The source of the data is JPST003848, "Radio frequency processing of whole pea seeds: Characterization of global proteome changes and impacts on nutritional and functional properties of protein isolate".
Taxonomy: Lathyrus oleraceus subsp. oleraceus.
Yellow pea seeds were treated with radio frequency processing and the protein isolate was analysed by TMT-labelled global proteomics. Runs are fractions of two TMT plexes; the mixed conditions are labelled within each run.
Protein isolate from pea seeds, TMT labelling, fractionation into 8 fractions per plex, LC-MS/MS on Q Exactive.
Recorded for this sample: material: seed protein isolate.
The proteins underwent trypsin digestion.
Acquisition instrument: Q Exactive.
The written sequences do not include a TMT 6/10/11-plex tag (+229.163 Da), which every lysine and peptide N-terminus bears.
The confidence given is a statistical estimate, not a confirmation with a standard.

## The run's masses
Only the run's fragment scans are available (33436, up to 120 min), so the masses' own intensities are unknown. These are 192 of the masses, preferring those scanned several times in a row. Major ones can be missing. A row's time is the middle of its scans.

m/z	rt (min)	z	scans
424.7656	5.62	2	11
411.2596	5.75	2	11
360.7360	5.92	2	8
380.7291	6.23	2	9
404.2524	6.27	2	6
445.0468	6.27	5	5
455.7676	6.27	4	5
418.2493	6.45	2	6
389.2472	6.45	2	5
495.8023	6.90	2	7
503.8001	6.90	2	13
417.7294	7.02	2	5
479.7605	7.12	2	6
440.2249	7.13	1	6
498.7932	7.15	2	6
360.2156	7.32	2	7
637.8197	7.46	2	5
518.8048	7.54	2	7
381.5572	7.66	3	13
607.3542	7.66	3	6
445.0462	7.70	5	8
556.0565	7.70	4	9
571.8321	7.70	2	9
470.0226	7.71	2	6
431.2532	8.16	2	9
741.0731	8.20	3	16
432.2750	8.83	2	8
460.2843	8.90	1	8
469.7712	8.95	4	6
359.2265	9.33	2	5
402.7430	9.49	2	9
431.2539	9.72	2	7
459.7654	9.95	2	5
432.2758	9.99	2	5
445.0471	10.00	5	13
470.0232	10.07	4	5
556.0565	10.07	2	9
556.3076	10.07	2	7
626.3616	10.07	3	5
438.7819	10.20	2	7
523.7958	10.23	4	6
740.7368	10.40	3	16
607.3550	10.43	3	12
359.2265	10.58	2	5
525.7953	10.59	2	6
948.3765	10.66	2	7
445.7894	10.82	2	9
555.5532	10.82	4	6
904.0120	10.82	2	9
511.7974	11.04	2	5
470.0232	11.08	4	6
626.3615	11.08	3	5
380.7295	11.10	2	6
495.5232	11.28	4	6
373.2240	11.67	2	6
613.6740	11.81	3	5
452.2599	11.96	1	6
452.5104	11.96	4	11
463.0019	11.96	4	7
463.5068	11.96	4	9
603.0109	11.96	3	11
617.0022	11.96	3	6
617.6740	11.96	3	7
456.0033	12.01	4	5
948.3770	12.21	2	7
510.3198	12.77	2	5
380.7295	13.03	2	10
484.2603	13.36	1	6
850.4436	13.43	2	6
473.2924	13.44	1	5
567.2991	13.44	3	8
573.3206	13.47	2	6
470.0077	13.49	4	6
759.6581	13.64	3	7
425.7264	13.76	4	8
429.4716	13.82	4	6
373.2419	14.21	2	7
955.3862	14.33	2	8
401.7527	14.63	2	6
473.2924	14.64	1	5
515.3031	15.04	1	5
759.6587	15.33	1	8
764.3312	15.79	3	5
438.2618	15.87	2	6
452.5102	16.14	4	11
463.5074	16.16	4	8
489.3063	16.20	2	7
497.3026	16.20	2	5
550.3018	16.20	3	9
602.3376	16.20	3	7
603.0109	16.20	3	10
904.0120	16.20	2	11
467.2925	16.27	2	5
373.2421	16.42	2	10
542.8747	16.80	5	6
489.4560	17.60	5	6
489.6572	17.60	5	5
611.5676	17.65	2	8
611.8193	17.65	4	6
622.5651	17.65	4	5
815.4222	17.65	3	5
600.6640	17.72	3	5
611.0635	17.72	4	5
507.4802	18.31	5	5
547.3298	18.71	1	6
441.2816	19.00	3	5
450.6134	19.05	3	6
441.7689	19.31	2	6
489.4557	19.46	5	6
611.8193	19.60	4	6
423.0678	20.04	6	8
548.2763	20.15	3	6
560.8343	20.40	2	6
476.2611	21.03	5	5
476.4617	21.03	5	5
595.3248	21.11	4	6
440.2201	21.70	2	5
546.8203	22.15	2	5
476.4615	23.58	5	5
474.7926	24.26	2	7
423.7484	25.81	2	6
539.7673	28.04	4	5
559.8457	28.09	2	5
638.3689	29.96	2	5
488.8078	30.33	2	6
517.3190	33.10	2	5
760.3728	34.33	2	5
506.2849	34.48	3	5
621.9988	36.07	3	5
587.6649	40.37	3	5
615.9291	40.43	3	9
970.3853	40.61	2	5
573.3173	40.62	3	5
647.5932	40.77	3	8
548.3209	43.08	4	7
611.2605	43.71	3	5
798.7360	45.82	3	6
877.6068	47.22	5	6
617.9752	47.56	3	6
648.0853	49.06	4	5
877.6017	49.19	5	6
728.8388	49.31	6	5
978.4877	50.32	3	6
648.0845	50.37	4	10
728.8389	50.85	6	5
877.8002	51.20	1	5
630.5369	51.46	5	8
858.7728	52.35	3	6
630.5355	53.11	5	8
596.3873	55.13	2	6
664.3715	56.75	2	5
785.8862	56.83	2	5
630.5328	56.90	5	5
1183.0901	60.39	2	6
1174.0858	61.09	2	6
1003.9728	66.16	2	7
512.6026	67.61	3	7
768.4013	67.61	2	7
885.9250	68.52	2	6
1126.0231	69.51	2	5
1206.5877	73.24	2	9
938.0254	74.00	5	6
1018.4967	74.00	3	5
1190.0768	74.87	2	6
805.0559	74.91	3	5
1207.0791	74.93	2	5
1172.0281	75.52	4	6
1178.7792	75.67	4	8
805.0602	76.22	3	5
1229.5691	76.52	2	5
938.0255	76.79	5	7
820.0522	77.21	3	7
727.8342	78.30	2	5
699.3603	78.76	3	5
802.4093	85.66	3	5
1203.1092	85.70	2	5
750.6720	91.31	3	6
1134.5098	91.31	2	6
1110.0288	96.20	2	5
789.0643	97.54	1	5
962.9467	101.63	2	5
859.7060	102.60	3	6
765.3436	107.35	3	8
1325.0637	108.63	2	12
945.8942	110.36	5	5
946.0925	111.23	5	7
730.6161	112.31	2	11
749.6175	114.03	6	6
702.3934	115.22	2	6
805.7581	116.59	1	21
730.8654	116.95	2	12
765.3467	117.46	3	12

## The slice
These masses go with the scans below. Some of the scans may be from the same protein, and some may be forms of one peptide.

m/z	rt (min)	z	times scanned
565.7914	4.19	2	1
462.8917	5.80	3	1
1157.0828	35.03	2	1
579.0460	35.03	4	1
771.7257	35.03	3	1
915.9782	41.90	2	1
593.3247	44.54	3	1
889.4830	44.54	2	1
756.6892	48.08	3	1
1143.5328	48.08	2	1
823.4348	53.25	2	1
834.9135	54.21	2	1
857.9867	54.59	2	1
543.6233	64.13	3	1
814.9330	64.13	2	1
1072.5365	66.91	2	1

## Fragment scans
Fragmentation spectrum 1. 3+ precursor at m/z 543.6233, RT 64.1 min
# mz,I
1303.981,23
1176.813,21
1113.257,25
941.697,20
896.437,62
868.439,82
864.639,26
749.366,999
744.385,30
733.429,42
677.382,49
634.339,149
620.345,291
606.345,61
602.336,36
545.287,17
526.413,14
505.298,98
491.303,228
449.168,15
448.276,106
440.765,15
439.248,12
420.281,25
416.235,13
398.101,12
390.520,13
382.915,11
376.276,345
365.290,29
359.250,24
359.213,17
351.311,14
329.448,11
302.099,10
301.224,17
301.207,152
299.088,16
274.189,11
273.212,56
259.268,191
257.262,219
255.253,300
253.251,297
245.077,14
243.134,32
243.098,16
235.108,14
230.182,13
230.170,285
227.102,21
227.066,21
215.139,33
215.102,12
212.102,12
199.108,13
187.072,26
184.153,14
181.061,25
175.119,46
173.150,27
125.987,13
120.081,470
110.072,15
Interpretation: AFGEDFLEDK - 99%
From: Protein disulfide-isomerase (KIW84_057702, A0A9D4X3V5)
Fragment assignments: 120.081 (imm F), 187.072 (int(GE)), 215.139 (int(LE-CO)), 227.066 (int(ED-H2O)), 230.170 (intact tag), 243.134 (int(LE)), 245.077 (int(ED)), 273.212 (a1), 301.207 (b1), 302.099 (int(GED)), 359.250 (y1-NH3), 376.276 (y1), 420.281 (a2), 448.276 (b2), 449.168 (int(FGED)), 491.303 (y2), 505.298 (b3), 602.336 (y3-H2O), 606.345 (a4), 620.345 (y3), 634.339 (b4), 733.429 (y4), 749.366 (b5), 868.439 (a6), 896.437 (b6)

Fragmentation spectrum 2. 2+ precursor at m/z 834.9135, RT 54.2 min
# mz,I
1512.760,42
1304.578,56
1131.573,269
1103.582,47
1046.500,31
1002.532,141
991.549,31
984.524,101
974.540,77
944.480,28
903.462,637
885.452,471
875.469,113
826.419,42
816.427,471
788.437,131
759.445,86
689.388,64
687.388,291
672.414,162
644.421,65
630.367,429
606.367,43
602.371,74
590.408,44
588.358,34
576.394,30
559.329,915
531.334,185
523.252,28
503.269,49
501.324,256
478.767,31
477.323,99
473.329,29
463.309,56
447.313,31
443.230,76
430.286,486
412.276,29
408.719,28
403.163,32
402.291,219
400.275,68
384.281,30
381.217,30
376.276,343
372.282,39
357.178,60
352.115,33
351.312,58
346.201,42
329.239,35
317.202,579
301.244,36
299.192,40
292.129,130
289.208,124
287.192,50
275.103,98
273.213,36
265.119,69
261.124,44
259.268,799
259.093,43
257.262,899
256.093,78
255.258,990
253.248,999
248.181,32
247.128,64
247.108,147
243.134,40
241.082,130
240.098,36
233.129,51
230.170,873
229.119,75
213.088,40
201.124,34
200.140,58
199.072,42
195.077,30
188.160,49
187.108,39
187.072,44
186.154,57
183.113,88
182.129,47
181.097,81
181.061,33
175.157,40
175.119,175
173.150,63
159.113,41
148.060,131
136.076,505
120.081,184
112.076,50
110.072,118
Interpretation: SLAEGESVEYQVE - 99%
From: Uncharacterized protein (KIW84_073946, A0A9D4VQJ5)
Fragment assignments: 136.076 (imm Y), 148.060 (y1), 229.119 (y2-H2O), 230.170 (intact tag), 247.128 (y2), 289.208 (a1), 317.202 (b1), 357.178 (y3-H2O), 402.291 (a2), 412.276 (b2-H2O), 430.286 (b2), 473.329 (a3), 501.324 (b3), 602.371 (a4), 630.367 (b4), 687.388 (b5), 788.437 (a6), 816.427 (b6), 875.469 (a7), 885.452 (b7-H2O), 903.462 (b7), 974.540 (a8), 984.524 (b8-H2O), 1002.532 (b8), 1103.582 (a9), 1131.573 (b9)

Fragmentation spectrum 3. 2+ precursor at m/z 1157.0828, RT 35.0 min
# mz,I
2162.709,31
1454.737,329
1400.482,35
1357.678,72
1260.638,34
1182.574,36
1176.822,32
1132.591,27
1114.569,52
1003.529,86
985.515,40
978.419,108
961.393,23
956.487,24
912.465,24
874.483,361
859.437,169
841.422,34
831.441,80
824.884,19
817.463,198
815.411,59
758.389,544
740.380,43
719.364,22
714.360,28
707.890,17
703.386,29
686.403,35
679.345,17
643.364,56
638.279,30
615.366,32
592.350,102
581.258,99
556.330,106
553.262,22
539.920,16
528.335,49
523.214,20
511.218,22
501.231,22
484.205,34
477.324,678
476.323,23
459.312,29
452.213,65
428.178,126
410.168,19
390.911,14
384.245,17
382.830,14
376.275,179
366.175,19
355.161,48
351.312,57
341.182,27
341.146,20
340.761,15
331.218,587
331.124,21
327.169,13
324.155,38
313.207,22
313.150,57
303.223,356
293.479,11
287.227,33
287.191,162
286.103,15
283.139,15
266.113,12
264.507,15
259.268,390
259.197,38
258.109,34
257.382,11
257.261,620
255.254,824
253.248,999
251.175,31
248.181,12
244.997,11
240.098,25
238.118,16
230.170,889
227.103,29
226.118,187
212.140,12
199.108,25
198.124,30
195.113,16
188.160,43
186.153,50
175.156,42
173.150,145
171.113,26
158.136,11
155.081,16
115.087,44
Interpretation: TPQSDTPPEQEGPQDTK - 99%
From: Lipocalin/cytosolic fatty-acid binding domain-containing protein (KIW84_040233, A0A9D4X6I8)
Fragment assignments: 155.081 (int(GP)), 171.113 (int(TP-CO)), 195.113 (int(PP)), 198.124 (int(PQ-CO)), 199.108 (int(TP)), 226.118 (int(PQ)), 227.103 (int(PE)), 230.170 (intact tag), 240.098 (int(EQ-H2O)), 258.109 (int(EQ)), 283.139 (int(GPQ)), 303.223 (a1), 313.150 (int(PQS)), 324.155 (int(PPE)), 331.124 (int(QSD)), 331.218 (b1), 341.146 (int(PQD)), 355.161 (int(PEQ)), 376.275 (y1), 428.178 (int(PQSD)), 452.213 (int(PPEQ)), 459.312 (y2-H2O), 477.324 (y2), 484.205 (int(PEQE)), 528.335 (a3), 556.330 (b3), 581.258 (int(PPEQE)), 592.350 (y3), 615.366 (a4), 638.279 (int(PPEQEG)), 643.364 (b4), 679.345 (y10(2+)), 703.386 (y4-NH3), 719.364 (y11-NH3(2+)), 740.380 (b5-H2O), 758.389 (b5), 817.463 (y5), 831.441 (a6), 841.422 (b6-H2O), 859.437 (b6), 874.483 (y6), 956.487 (b7), 985.515 (y7-H2O), 1003.529 (y7), 1114.569 (y8-NH3), 1182.574 (b9), 1260.638 (y9), 1357.678 (y10), 1454.737 (y11)

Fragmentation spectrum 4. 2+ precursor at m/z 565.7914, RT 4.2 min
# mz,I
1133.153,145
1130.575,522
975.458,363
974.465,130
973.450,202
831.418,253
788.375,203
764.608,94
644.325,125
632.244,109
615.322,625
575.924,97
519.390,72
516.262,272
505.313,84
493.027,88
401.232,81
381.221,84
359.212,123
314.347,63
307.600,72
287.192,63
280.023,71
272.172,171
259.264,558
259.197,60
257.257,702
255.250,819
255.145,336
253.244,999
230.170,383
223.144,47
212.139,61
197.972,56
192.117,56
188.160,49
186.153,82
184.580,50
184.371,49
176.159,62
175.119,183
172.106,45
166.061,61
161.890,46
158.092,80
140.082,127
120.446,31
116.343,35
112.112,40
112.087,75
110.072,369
Interpretation: GNDAGSGAPR - 95%
From: Ubiquitin-like domain-containing protein (KIW84_060017, A0A9D4VZP3)
Fragment assignments: 112.087 (imm R-NH3), 158.092 (y1-NH3), 175.119 (y1), 230.170 (intact tag), 255.145 (y2-NH3), 259.197 (a1), 272.172 (y2), 287.192 (b1), 401.232 (b2), 516.262 (b3), 615.322 (y7), 644.325 (b5), 788.375 (b7), 1130.575 (prec)

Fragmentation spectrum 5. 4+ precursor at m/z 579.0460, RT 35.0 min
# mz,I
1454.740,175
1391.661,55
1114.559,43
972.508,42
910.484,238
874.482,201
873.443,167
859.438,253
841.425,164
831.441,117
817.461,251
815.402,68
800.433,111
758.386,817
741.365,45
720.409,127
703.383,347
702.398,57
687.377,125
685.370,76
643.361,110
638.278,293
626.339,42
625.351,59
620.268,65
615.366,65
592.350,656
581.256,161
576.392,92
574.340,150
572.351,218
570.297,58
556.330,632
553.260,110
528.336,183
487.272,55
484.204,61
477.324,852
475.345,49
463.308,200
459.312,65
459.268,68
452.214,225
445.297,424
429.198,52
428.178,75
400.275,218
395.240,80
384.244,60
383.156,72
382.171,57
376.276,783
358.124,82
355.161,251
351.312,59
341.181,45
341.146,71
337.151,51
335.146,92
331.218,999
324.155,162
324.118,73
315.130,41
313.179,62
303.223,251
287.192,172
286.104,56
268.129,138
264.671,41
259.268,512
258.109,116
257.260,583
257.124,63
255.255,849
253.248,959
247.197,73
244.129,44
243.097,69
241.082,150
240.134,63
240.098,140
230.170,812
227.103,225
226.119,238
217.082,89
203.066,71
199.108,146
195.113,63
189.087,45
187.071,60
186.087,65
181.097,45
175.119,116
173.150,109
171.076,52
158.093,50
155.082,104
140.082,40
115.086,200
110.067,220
Same neutral mass as scan 3, in a different charge state and at about the same time. Shared peaks include scan 3's b5, b6, y1, y2, y3, y5, y6 and y11.
Interpretation: TPQSDTPPEQEGPQDTK - 99%
From: Lipocalin/cytosolic fatty-acid binding domain-containing protein (KIW84_040233, A0A9D4X6I8)
Fragment assignments: 155.082 (int(GP)), 181.097 (int(TP-H2O)), 187.071 (int(EG)), 189.087 (int(DT-CO)), 195.113 (int(PP)), 199.108 (int(TP)), 203.066 (int(SD)), 217.082 (int(DT)), 226.119 (int(PQ)), 227.103 (int(PE)), 230.170 (intact tag), 240.098 (int(EQ-H2O)), 258.109 (int(EQ)), 303.223 (a1), 315.130 (int(QEG)), 324.155 (int(PPE)), 331.218 (b1), 337.151 (int(PEQ-H2O)), 341.146 (int(PQD)), 355.161 (int(PEQ)), 376.276 (y1), 400.275 (a2), 428.178 (int(PQSD)), 452.214 (int(PPEQ)), 459.312 (y2-H2O), 477.324 (y2), 484.204 (int(PEQE)), 528.336 (a3), 556.330 (b3), 574.340 (y3-H2O), 581.256 (int(PPEQE)), 592.350 (y3), 615.366 (a4), 625.351 (b4-H2O), 626.339 (b4-NH3), 638.278 (int(PPEQEG)), 643.361 (b4), 702.398 (y4-H2O), 703.383 (y4-NH3), 720.409 (y4), 741.365 (b5-NH3), 758.386 (b5), 800.433 (y5-NH3), 817.461 (y5), 831.441 (a6), 841.425 (b6-H2O), 859.438 (b6), 874.482 (y6), 1114.559 (y8-NH3), 1454.740 (y11)

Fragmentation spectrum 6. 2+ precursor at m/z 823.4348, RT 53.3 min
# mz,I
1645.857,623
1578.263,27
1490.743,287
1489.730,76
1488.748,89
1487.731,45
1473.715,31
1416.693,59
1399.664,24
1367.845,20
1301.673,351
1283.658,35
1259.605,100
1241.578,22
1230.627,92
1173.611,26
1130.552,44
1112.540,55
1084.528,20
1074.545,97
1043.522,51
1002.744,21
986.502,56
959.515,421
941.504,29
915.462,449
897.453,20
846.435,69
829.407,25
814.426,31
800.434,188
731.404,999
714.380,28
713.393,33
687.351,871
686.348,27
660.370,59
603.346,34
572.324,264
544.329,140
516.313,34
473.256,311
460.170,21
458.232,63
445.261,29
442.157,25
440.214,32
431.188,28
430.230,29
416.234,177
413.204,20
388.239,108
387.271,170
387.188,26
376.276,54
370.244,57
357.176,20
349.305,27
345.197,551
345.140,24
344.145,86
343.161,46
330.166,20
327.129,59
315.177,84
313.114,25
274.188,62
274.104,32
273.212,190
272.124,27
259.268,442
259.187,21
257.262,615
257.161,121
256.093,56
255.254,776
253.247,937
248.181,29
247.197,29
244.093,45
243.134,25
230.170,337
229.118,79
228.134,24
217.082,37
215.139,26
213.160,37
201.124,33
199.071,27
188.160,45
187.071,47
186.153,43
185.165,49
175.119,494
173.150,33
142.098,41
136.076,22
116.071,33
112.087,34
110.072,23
Interpretation: DAGVDIDAGSELVR - 99%
From: phosphoribosylformylglycinamidine cyclo-ligase (KIW84_071247, A0A9D4VI99)
Fragment assignments: 112.087 (imm R-NH3), 175.119 (y1), 185.165 (int(LV-CO)), 187.071 (int(DA)), 199.071 (int(SE-H2O)), 201.124 (int(DI-CO)), 213.160 (int(LV)), 215.139 (int(EL-CO)), 217.082 (int(SE)), 228.134 (int(AGV)), 229.118 (int(DI)), 230.170 (intact tag), 243.134 (int(EL)), 244.093 (int(DAG)), 256.093 (int(GSE-H2O)), 257.161 (y2-NH3), 272.124 (int(GVD)), 274.104 (int(GSE)), 274.188 (y2), 330.166 (int(SEL)), 343.161 (int(AGVD)), 344.145 (int(DID)), 345.140 (int(AGSE)), 345.197 (b1), 357.176 (int(IDAG)), 370.244 (y3-NH3), 387.188 (int(GSEL)), 387.271 (y3), 388.239 (a2), 416.234 (b2), 445.261 (a3), 473.256 (b3), 516.313 (y4), 544.329 (a4), 572.324 (b4), 603.346 (y5), 660.370 (y6), 687.351 (b5), 713.393 (y7-H2O), 714.380 (y7-NH3), 731.404 (y7), 800.434 (b6), 814.426 (prec-H2O(2+)), 829.407 (y8-NH3), 846.435 (y8), 897.453 (b7-H2O), 915.462 (b7), 941.504 (y9-H2O), 959.515 (y9), 986.502 (b8), 1043.522 (b9), 1074.545 (y10), 1112.540 (b10-H2O), 1130.552 (b10), 1173.611 (y11), 1230.627 (y12), 1241.578 (b11-H2O), 1259.605 (b11), 1283.658 (y13-H2O), 1301.673 (y13), 1645.857 (prec)

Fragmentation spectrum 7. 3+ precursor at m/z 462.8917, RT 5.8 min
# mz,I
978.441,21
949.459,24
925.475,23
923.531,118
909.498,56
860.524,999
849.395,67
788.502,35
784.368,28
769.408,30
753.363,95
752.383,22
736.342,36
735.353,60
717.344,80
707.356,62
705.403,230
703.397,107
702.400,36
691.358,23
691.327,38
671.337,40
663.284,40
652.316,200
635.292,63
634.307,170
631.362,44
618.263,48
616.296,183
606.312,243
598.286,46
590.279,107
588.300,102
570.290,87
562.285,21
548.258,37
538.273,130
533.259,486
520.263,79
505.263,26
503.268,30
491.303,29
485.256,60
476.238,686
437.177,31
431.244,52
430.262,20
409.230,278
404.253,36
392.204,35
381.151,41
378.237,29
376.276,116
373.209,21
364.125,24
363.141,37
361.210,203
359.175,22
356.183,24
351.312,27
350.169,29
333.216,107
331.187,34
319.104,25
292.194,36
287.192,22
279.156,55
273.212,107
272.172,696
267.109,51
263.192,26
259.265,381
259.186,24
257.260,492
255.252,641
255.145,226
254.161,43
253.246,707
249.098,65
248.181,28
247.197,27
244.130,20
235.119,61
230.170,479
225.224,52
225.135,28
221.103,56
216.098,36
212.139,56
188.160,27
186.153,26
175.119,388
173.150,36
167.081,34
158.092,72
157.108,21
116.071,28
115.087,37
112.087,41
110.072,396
Interpretation: MDGTTNEHPR - 99%
From: Protein disulfide-isomerase (KIW84_057702, A0A9D4X3V5)
Fragment assignments: 110.072 (imm H), 112.087 (imm R-NH3), 157.108 (y1-H2O), 158.092 (y1-NH3), 175.119 (y1), 216.098 (int(TN)), 230.170 (intact tag), 235.119 (int(HP)), 249.098 (int(EH-H2O)), 254.161 (y2-H2O), 255.145 (y2-NH3), 267.109 (int(EH)), 272.172 (y2), 333.216 (a1), 361.210 (b1), 363.141 (int(NEH-H2O)), 381.151 (int(NEH)), 392.204 (y3-NH3), 409.230 (y3), 476.238 (b2), 505.263 (a3), 520.263 (y4-H2O), 533.259 (b3), 538.273 (y4), 606.312 (a4), 616.296 (b4-H2O), 634.307 (b4), 635.292 (y5-NH3), 652.316 (y5), 707.356 (a5), 717.344 (b5-H2O), 735.353 (b5), 736.342 (y6-NH3), 753.363 (y6), 849.395 (b6), 978.441 (b7)

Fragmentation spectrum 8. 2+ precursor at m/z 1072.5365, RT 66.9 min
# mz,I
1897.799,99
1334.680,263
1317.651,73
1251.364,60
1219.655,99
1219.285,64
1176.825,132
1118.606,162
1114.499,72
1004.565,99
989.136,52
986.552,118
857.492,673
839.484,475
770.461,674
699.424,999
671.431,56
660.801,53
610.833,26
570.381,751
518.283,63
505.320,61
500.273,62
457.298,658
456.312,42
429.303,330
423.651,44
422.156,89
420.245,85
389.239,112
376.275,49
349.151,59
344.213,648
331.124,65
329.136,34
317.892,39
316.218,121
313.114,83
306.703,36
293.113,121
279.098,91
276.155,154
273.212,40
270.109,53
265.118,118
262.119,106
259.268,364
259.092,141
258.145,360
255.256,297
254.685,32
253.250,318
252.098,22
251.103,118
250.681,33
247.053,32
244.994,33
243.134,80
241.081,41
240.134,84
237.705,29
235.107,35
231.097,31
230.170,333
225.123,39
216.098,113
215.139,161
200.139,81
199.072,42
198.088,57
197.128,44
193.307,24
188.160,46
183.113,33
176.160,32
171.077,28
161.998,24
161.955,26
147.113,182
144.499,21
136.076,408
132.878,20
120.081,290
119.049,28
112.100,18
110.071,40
Interpretation: unknown

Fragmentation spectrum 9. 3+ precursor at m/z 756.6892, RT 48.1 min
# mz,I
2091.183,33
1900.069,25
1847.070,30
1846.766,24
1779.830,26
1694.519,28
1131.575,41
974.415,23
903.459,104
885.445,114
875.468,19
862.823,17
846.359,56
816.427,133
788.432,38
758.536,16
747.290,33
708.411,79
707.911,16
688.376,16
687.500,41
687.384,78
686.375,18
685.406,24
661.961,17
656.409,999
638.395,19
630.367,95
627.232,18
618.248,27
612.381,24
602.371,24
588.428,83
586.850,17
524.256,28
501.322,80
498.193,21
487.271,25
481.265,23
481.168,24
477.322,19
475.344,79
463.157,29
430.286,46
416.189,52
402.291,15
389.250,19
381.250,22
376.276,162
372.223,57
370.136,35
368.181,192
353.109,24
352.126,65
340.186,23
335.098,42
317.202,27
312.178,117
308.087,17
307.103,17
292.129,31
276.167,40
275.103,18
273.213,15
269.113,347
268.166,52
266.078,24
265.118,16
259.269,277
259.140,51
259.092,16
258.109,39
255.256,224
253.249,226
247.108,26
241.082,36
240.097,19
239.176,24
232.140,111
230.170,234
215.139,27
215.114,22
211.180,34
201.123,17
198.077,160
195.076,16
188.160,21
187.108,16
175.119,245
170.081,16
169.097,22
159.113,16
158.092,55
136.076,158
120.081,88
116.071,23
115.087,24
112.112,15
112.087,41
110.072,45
Interpretation: SLAEGESVEYQVESDSD[Dehydrated]GR - 45%; else SLAEGESVEYQVESDS[Dehydrated]DGR - 40%; else something unlisted - 15%
From: Uncharacterized protein (KIW84_073946, A0A9D4VQJ5)
Fragment assignments for the first candidate: 112.087 (imm R-NH3), 136.076 (imm Y), 158.092 (y1-NH3), 175.119 (y1), 215.114 (y2-NH3), 230.170 (intact tag), 232.140 (y2), 240.097 (int(AEG-H2O)), 258.109 (int(AEG)), 317.202 (b1), 402.291 (a2), 416.189 (y4), 430.286 (b2), 501.322 (b3), 602.371 (a4), 618.248 (y6), 630.367 (b4), 687.384 (b5), 747.290 (y7), 788.432 (a6), 816.427 (b6), 846.359 (y8), 875.468 (a7), 885.445 (b7-H2O), 903.459 (b7), 974.415 (y9), 1131.575 (b9)

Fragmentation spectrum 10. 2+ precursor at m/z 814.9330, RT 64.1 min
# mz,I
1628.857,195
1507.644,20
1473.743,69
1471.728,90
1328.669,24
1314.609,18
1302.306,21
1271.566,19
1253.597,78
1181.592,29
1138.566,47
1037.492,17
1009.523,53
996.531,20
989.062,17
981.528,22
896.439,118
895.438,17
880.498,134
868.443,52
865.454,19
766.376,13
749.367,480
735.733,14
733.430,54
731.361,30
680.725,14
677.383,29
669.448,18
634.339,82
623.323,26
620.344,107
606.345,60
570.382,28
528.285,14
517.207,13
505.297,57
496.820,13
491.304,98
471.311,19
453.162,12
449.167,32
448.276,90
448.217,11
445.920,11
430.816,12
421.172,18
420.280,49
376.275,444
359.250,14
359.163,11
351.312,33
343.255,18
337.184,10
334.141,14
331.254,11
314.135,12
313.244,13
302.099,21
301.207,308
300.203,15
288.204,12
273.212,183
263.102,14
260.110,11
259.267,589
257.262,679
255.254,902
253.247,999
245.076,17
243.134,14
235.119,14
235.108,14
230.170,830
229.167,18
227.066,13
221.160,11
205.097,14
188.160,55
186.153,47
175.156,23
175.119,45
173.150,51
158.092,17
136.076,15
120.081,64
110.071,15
The same neutral mass as scan 1, in a different charge state and at about the same time. The peaks in common include that scan's b3, b4, b5, b6, y1, y2, y3 and y4.
Interpretation: AFGEDFLEDK - 99%
From: Protein disulfide-isomerase (KIW84_057702, A0A9D4X3V5)
Fragment assignments: 120.081 (imm F), 230.170 (intact tag), 273.212 (a1), 301.207 (b1), 302.099 (int(GED)), 334.141 (int(FGE)), 359.250 (y1-NH3), 376.275 (y1), 420.280 (a2), 448.276 (b2), 449.167 (int(FGED)), 491.304 (y2), 505.297 (b3), 606.345 (a4), 620.344 (y3), 634.339 (b4), 731.361 (b5-H2O), 733.430 (y4), 749.367 (b5), 868.443 (a6), 880.498 (y5), 896.439 (b6), 981.528 (a7), 1009.523 (b7), 1138.566 (b8), 1181.592 (y8), 1253.597 (b9), 1328.669 (y9), 1628.857 (prec)

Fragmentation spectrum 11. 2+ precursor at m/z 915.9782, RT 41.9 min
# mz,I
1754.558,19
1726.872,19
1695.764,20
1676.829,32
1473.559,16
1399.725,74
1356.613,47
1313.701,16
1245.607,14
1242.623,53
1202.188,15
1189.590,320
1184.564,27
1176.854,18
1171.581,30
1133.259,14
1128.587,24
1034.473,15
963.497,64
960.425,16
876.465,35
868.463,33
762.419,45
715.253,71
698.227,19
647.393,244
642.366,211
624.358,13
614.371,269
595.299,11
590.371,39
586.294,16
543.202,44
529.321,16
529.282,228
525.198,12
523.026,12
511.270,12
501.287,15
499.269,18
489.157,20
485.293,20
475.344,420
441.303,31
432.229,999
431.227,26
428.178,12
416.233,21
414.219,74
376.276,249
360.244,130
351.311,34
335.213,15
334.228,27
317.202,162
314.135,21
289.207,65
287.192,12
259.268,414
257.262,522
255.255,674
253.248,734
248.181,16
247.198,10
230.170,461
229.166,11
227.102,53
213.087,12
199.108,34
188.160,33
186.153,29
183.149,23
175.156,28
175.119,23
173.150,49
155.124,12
Interpretation: SDPIPESNDGDVK - 99%
From: Protein disulfide-isomerase (KIW84_057702, A0A9D4X3V5)
Fragment assignments: 199.108 (int(PE-CO)), 213.087 (int(DP)), 227.102 (int(PE)), 230.170 (intact tag), 289.207 (a1), 314.135 (int(PES)), 317.202 (b1), 376.276 (y1), 414.219 (b2-H2O), 428.178 (int(PESN)), 432.229 (b2), 475.344 (y2), 501.287 (a3), 511.270 (b3-H2O), 529.282 (b3), 543.202 (int(PESND)), 586.294 (y9-H2O(2+)), 590.371 (y3), 595.299 (y9(2+)), 614.371 (a4), 624.358 (b4-H2O), 642.366 (b4), 647.393 (y4), 762.419 (y5), 868.463 (b6), 876.465 (y6), 963.497 (y7), 1171.581 (y9-H2O), 1184.564 (b9), 1189.590 (y9), 1356.613 (b11), 1399.725 (y11)

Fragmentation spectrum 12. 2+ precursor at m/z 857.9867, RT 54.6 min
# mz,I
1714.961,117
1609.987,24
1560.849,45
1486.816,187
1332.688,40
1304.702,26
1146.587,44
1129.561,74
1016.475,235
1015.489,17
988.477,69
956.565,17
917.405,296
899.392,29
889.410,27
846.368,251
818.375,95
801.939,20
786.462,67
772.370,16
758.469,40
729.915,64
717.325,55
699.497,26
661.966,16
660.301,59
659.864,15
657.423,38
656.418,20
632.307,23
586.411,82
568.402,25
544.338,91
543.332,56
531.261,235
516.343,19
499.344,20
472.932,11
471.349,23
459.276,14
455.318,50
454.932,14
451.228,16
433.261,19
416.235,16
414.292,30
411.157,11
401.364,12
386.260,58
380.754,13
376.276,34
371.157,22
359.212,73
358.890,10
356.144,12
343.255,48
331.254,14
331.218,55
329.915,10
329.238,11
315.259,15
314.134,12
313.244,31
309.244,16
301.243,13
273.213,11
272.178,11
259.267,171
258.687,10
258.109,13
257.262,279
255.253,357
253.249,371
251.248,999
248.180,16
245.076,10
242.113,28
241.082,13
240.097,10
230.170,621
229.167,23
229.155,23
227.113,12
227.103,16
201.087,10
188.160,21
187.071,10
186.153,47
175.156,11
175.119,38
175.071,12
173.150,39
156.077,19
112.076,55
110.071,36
Interpretation: EGDEGEAVIKPL - 99%
From: Universal stress protein phos34 (KIW84_044052, A0A9D5ASI6)
Fragment assignments: 229.155 (y2), 230.170 (intact tag), 240.097 (int(GEA-H2O)), 258.109 (int(GEA)), 331.218 (a1), 359.212 (b1), 416.235 (b2), 531.261 (b3), 568.402 (y3-H2O), 586.411 (y3), 632.307 (a4), 660.301 (b4), 699.497 (y4), 717.325 (b5), 818.375 (a6), 846.368 (b6), 889.410 (a7), 899.392 (b7-H2O), 917.405 (b7), 988.477 (a8), 1016.475 (b8), 1129.561 (b9), 1486.816 (b10), 1714.961 (prec)

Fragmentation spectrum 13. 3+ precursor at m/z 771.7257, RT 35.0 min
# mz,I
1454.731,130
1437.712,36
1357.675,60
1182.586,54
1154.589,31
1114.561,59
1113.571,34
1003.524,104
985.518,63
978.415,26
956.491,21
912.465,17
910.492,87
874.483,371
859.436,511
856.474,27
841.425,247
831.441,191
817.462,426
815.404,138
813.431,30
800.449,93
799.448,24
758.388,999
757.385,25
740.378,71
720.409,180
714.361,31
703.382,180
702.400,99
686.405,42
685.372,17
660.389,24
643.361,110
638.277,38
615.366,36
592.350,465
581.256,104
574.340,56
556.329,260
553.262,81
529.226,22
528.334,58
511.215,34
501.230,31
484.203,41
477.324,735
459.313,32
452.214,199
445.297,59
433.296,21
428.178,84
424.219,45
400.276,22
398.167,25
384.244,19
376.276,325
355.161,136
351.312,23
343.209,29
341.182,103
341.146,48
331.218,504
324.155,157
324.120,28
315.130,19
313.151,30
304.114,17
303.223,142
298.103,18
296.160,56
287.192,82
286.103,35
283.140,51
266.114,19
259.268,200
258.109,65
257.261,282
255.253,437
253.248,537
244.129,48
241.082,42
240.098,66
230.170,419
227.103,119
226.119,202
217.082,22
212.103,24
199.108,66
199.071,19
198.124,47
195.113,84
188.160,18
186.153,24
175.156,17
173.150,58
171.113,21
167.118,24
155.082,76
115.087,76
The same neutral mass as scan 5, in a different charge state and at about the same time. Recurring here: scan 5's b6, y1, y2, y3, y4, y5, y6 and y11.
Interpretation: TPQSDTPPEQEGPQDTK - 99%
From: Lipocalin/cytosolic fatty-acid binding domain-containing protein (KIW84_040233, A0A9D4X6I8)
Fragment assignments: 155.082 (int(GP)), 167.118 (int(PP-CO)), 171.113 (int(TP-CO)), 195.113 (int(PP)), 198.124 (int(PQ-CO)), 199.071 (int(DT-H2O)), 199.108 (int(TP)), 217.082 (int(DT)), 226.119 (int(PQ)), 227.103 (int(PE)), 230.170 (intact tag), 240.098 (int(EQ-H2O)), 258.109 (int(EQ)), 283.140 (int(GPQ)), 286.103 (int(SDT-H2O)), 296.160 (int(TPP)), 303.223 (a1), 304.114 (int(SDT)), 313.151 (int(PQS)), 315.130 (int(QEG)), 324.155 (int(PPE)), 331.218 (b1), 341.146 (int(PQD)), 355.161 (int(PEQ)), 376.276 (y1), 398.167 (int(GPQD)), 400.276 (a2), 428.178 (int(PQSD)), 452.214 (int(PPEQ)), 459.313 (y2-H2O), 477.324 (y2), 484.203 (int(PEQE)), 528.334 (a3), 529.226 (int(PQSDT)), 556.329 (b3), 574.340 (y3-H2O), 581.256 (int(PPEQE)), 592.350 (y3), 615.366 (a4), 638.277 (int(PPEQEG)), 643.361 (b4), 702.400 (y4-H2O), 703.382 (y4-NH3), 720.409 (y4), 740.378 (b5-H2O), 758.388 (b5), 799.448 (y5-H2O), 817.462 (y5), 831.441 (a6), 841.425 (b6-H2O), 856.474 (y6-H2O), 859.436 (b6), 874.483 (y6), 956.491 (b7), 985.518 (y7-H2O), 1003.524 (y7), 1113.571 (y8-H2O), 1114.561 (y8-NH3), 1154.589 (a9), 1182.586 (b9), 1357.675 (y10), 1437.712 (y11-NH3), 1454.731 (y11)

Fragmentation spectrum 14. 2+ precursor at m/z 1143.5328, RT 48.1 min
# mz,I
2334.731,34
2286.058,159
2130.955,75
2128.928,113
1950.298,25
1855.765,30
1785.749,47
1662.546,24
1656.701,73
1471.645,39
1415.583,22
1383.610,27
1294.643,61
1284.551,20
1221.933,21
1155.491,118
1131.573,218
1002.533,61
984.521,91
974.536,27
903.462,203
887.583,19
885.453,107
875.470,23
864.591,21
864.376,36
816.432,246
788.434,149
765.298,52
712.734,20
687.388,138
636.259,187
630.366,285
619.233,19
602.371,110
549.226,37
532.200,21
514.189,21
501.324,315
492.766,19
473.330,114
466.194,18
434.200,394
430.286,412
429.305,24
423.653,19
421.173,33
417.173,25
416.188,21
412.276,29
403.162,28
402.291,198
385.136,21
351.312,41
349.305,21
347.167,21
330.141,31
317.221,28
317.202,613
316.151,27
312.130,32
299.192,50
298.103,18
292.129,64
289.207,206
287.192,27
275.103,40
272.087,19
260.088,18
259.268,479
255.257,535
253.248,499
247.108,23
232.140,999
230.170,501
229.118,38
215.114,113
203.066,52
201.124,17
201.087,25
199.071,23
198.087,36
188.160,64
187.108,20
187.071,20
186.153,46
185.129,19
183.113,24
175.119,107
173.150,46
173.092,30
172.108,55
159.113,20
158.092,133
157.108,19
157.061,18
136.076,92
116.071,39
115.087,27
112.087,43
Relative to scan 2, this peptide measures about 617.24 Da heavier. Shared peaks include that scan's b2, b3, b4, b5, b6, b7, b8 and b9. Shifted by that mass: scan 2's y1 to 765.298 (y7 here), y2 to 864.376 (y8 here).
Interpretation: SLAEGESVEYQVESDSDGR - 99%
From: Uncharacterized protein (KIW84_073946, A0A9D4VQJ5)
Fragment assignments: 112.087 (imm R-NH3), 136.076 (imm Y), 157.108 (y1-H2O), 158.092 (y1-NH3), 159.113 (int(SV-CO)), 173.092 (int(AE-CO)), 175.119 (y1), 185.129 (int(LA)), 187.071 (int(EG)), 187.108 (int(SV)), 201.087 (int(AE)), 201.124 (int(VE-CO)), 203.066 (int(SD)), 215.114 (y2-NH3), 229.118 (int(VE)), 230.170 (intact tag), 232.140 (y2), 260.088 (int(SDG)), 289.207 (a1), 292.129 (int(YQ)), 316.151 (int(ESV)), 317.202 (b1), 330.141 (y3-NH3), 347.167 (y3), 402.291 (a2), 403.162 (int(EYQ-H2O)), 412.276 (b2-H2O), 416.188 (y4-H2O), 417.173 (y4-NH3), 421.173 (int(EYQ)), 430.286 (b2), 434.200 (y4), 473.330 (a3), 501.324 (b3), 532.200 (y5-NH3), 549.226 (y5), 602.371 (a4), 619.233 (y6-NH3), 630.366 (b4), 636.259 (y6), 687.388 (b5), 765.298 (y7), 788.434 (a6), 816.432 (b6), 864.376 (y8), 875.470 (a7), 885.453 (b7-H2O), 903.462 (b7), 974.536 (a8), 984.521 (b8-H2O), 1002.533 (b8), 1131.573 (b9), 1155.491 (y10), 1294.643 (b10), 1383.610 (y12), 1656.701 (y15), 1785.749 (y16), 2286.058 (prec)

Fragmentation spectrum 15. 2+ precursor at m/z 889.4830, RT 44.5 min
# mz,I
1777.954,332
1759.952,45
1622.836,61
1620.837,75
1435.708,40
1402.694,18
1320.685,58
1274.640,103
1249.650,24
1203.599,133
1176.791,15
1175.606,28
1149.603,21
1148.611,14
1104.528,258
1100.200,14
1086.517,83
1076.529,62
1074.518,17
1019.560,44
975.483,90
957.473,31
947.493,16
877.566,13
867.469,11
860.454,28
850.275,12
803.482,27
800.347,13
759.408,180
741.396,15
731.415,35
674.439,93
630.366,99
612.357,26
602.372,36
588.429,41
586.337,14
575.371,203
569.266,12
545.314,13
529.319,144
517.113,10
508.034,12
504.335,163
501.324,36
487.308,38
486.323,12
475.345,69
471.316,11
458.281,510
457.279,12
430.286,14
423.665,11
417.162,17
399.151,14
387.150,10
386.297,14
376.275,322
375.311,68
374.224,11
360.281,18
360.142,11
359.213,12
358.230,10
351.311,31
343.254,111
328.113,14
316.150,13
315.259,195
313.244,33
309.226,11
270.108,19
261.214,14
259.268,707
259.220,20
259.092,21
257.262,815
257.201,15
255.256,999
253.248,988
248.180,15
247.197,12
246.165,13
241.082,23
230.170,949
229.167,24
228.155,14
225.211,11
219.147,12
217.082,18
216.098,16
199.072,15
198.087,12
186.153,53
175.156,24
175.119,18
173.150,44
Interpretation: IDATEESEVAQK - 99%
From: Protein disulfide-isomerase (KIW84_057702, A0A9D4X3V5)
Fragment assignments: 230.170 (intact tag), 315.259 (a1), 316.150 (int(SEV)), 343.254 (b1), 360.142 (int(TEE)), 376.275 (y1), 417.162 (int(DATE)), 430.286 (a2), 458.281 (b2), 486.323 (y2-H2O), 487.308 (y2-NH3), 501.324 (a3), 504.335 (y2), 529.319 (b3), 575.371 (y3), 602.372 (a4), 612.357 (b4-H2O), 630.366 (b4), 674.439 (y4), 731.415 (a5), 741.396 (b5-H2O), 759.408 (b5), 803.482 (y5), 947.493 (a7), 957.473 (b7-H2O), 975.483 (b7), 1019.560 (y7), 1076.529 (a8), 1086.517 (b8-H2O), 1104.528 (b8), 1175.606 (a9), 1203.599 (b9), 1249.650 (y9), 1274.640 (b10), 1320.685 (y10), 1402.694 (b11), 1435.708 (y11), 1777.954 (prec)

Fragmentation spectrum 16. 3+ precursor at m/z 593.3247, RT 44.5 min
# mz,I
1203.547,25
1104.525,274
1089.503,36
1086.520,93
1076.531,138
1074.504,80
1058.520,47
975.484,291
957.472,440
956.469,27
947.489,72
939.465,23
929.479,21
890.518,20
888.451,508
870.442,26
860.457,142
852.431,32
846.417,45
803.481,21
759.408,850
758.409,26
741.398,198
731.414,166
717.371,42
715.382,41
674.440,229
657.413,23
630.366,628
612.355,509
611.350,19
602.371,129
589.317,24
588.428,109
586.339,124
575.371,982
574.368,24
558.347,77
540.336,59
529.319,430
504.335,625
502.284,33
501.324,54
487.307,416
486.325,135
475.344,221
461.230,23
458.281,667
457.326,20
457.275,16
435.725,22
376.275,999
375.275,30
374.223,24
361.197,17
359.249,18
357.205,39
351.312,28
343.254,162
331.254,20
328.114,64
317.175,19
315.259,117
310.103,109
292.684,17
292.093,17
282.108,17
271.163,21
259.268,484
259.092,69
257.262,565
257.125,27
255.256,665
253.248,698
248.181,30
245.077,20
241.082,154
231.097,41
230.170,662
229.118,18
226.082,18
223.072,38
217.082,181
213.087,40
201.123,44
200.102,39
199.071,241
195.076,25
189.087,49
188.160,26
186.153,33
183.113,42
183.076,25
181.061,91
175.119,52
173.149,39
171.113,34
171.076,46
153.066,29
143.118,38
The same neutral mass as scan 15, in a different charge state and at about the same time. The peaks in common include scan 15's b5, b7, b8, y1, y2, y3, y4 and y5.
Interpretation: IDATEESEVAQK - 99%
From: Protein disulfide-isomerase (KIW84_057702, A0A9D4X3V5)
Fragment assignments: 143.118 (int(VA-CO)), 171.113 (int(VA)), 189.087 (int(ES-CO)), 199.071 (int(ES-H2O)), 200.102 (int(AQ)), 201.123 (int(EV-CO)), 213.087 (int(TE-H2O)), 217.082 (int(ES)), 229.118 (int(EV)), 230.170 (intact tag), 231.097 (int(TE)), 241.082 (int(EE-H2O)), 259.092 (int(EE)), 315.259 (a1), 343.254 (b1), 359.249 (y1-NH3), 376.275 (y1), 458.281 (b2), 486.325 (y2-H2O), 487.307 (y2-NH3), 501.324 (a3), 504.335 (y2), 529.319 (b3), 558.347 (y3-NH3), 575.371 (y3), 602.371 (a4), 612.355 (b4-H2O), 630.366 (b4), 657.413 (y4-NH3), 674.440 (y4), 731.414 (a5), 741.398 (b5-H2O), 759.408 (b5), 803.481 (y5), 860.457 (a6), 870.442 (b6-H2O), 888.451 (b6), 890.518 (y6), 947.489 (a7), 957.472 (b7-H2O), 975.484 (b7), 1076.531 (a8), 1086.520 (b8-H2O), 1104.525 (b8)

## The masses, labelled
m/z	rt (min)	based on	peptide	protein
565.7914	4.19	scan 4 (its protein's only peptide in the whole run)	GNDAGSGAPR	Ubiquitin-like domain-containing protein (A0A9D4VZP3) (rests on one peptide)
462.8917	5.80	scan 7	MDGTTNEHPR	Protein disulfide-isomerase (A0A9D4X3V5)
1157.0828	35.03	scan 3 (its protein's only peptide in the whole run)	TPQSDTPPEQEGPQDTK	Lipocalin/cytosolic fatty-acid binding domain-containing protein (A0A9D4X6I8) (rests on one peptide)
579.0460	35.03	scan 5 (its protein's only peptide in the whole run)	TPQSDTPPEQEGPQDTK	Lipocalin/cytosolic fatty-acid binding domain-containing protein (A0A9D4X6I8) (rests on one peptide)
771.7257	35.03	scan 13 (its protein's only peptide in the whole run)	TPQSDTPPEQEGPQDTK	Lipocalin/cytosolic fatty-acid binding domain-containing protein (A0A9D4X6I8) (rests on one peptide)
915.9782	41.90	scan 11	SDPIPESNDGDVK	Protein disulfide-isomerase (A0A9D4X3V5)
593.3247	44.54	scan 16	IDATEESEVAQK	Protein disulfide-isomerase (A0A9D4X3V5)
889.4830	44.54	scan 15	IDATEESEVAQK	Protein disulfide-isomerase (A0A9D4X3V5)
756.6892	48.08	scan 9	SLAEGESVEYQVESDSD[Dehydrated]GR (site uncertain)	Uncharacterized protein (A0A9D4VQJ5)
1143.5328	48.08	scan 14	SLAEGESVEYQVESDSDGR	Uncharacterized protein (A0A9D4VQJ5)
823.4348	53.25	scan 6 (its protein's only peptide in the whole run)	DAGVDIDAGSELVR	phosphoribosylformylglycinamidine cyclo-ligase (A0A9D4VI99) (rests on one peptide)
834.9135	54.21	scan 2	SLAEGESVEYQVE	Uncharacterized protein (A0A9D4VQJ5)
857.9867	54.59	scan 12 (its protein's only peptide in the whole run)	EGDEGEAVIKPL	Universal stress protein phos34 (A0A9D5ASI6) (rests on one peptide)
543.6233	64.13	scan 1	AFGEDFLEDK	Protein disulfide-isomerase (A0A9D4X3V5)
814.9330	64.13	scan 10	AFGEDFLEDK	Protein disulfide-isomerase (A0A9D4X3V5)
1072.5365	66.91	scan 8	unknown	-

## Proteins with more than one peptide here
- Scans 1, 7, 10, 11, 15 and 16: 4 peptides of Protein disulfide-isomerase (KIW84_057702, A0A9D4X3V5). These scans cover residues 135-146, 392-401, 408-420 and 475-484 of its 568 residues.
- Scans 2, 9 and 14: 2 peptides of Uncharacterized protein (KIW84_073946, A0A9D4VQJ5). These scans cover residues 44-62 of its 207 residues.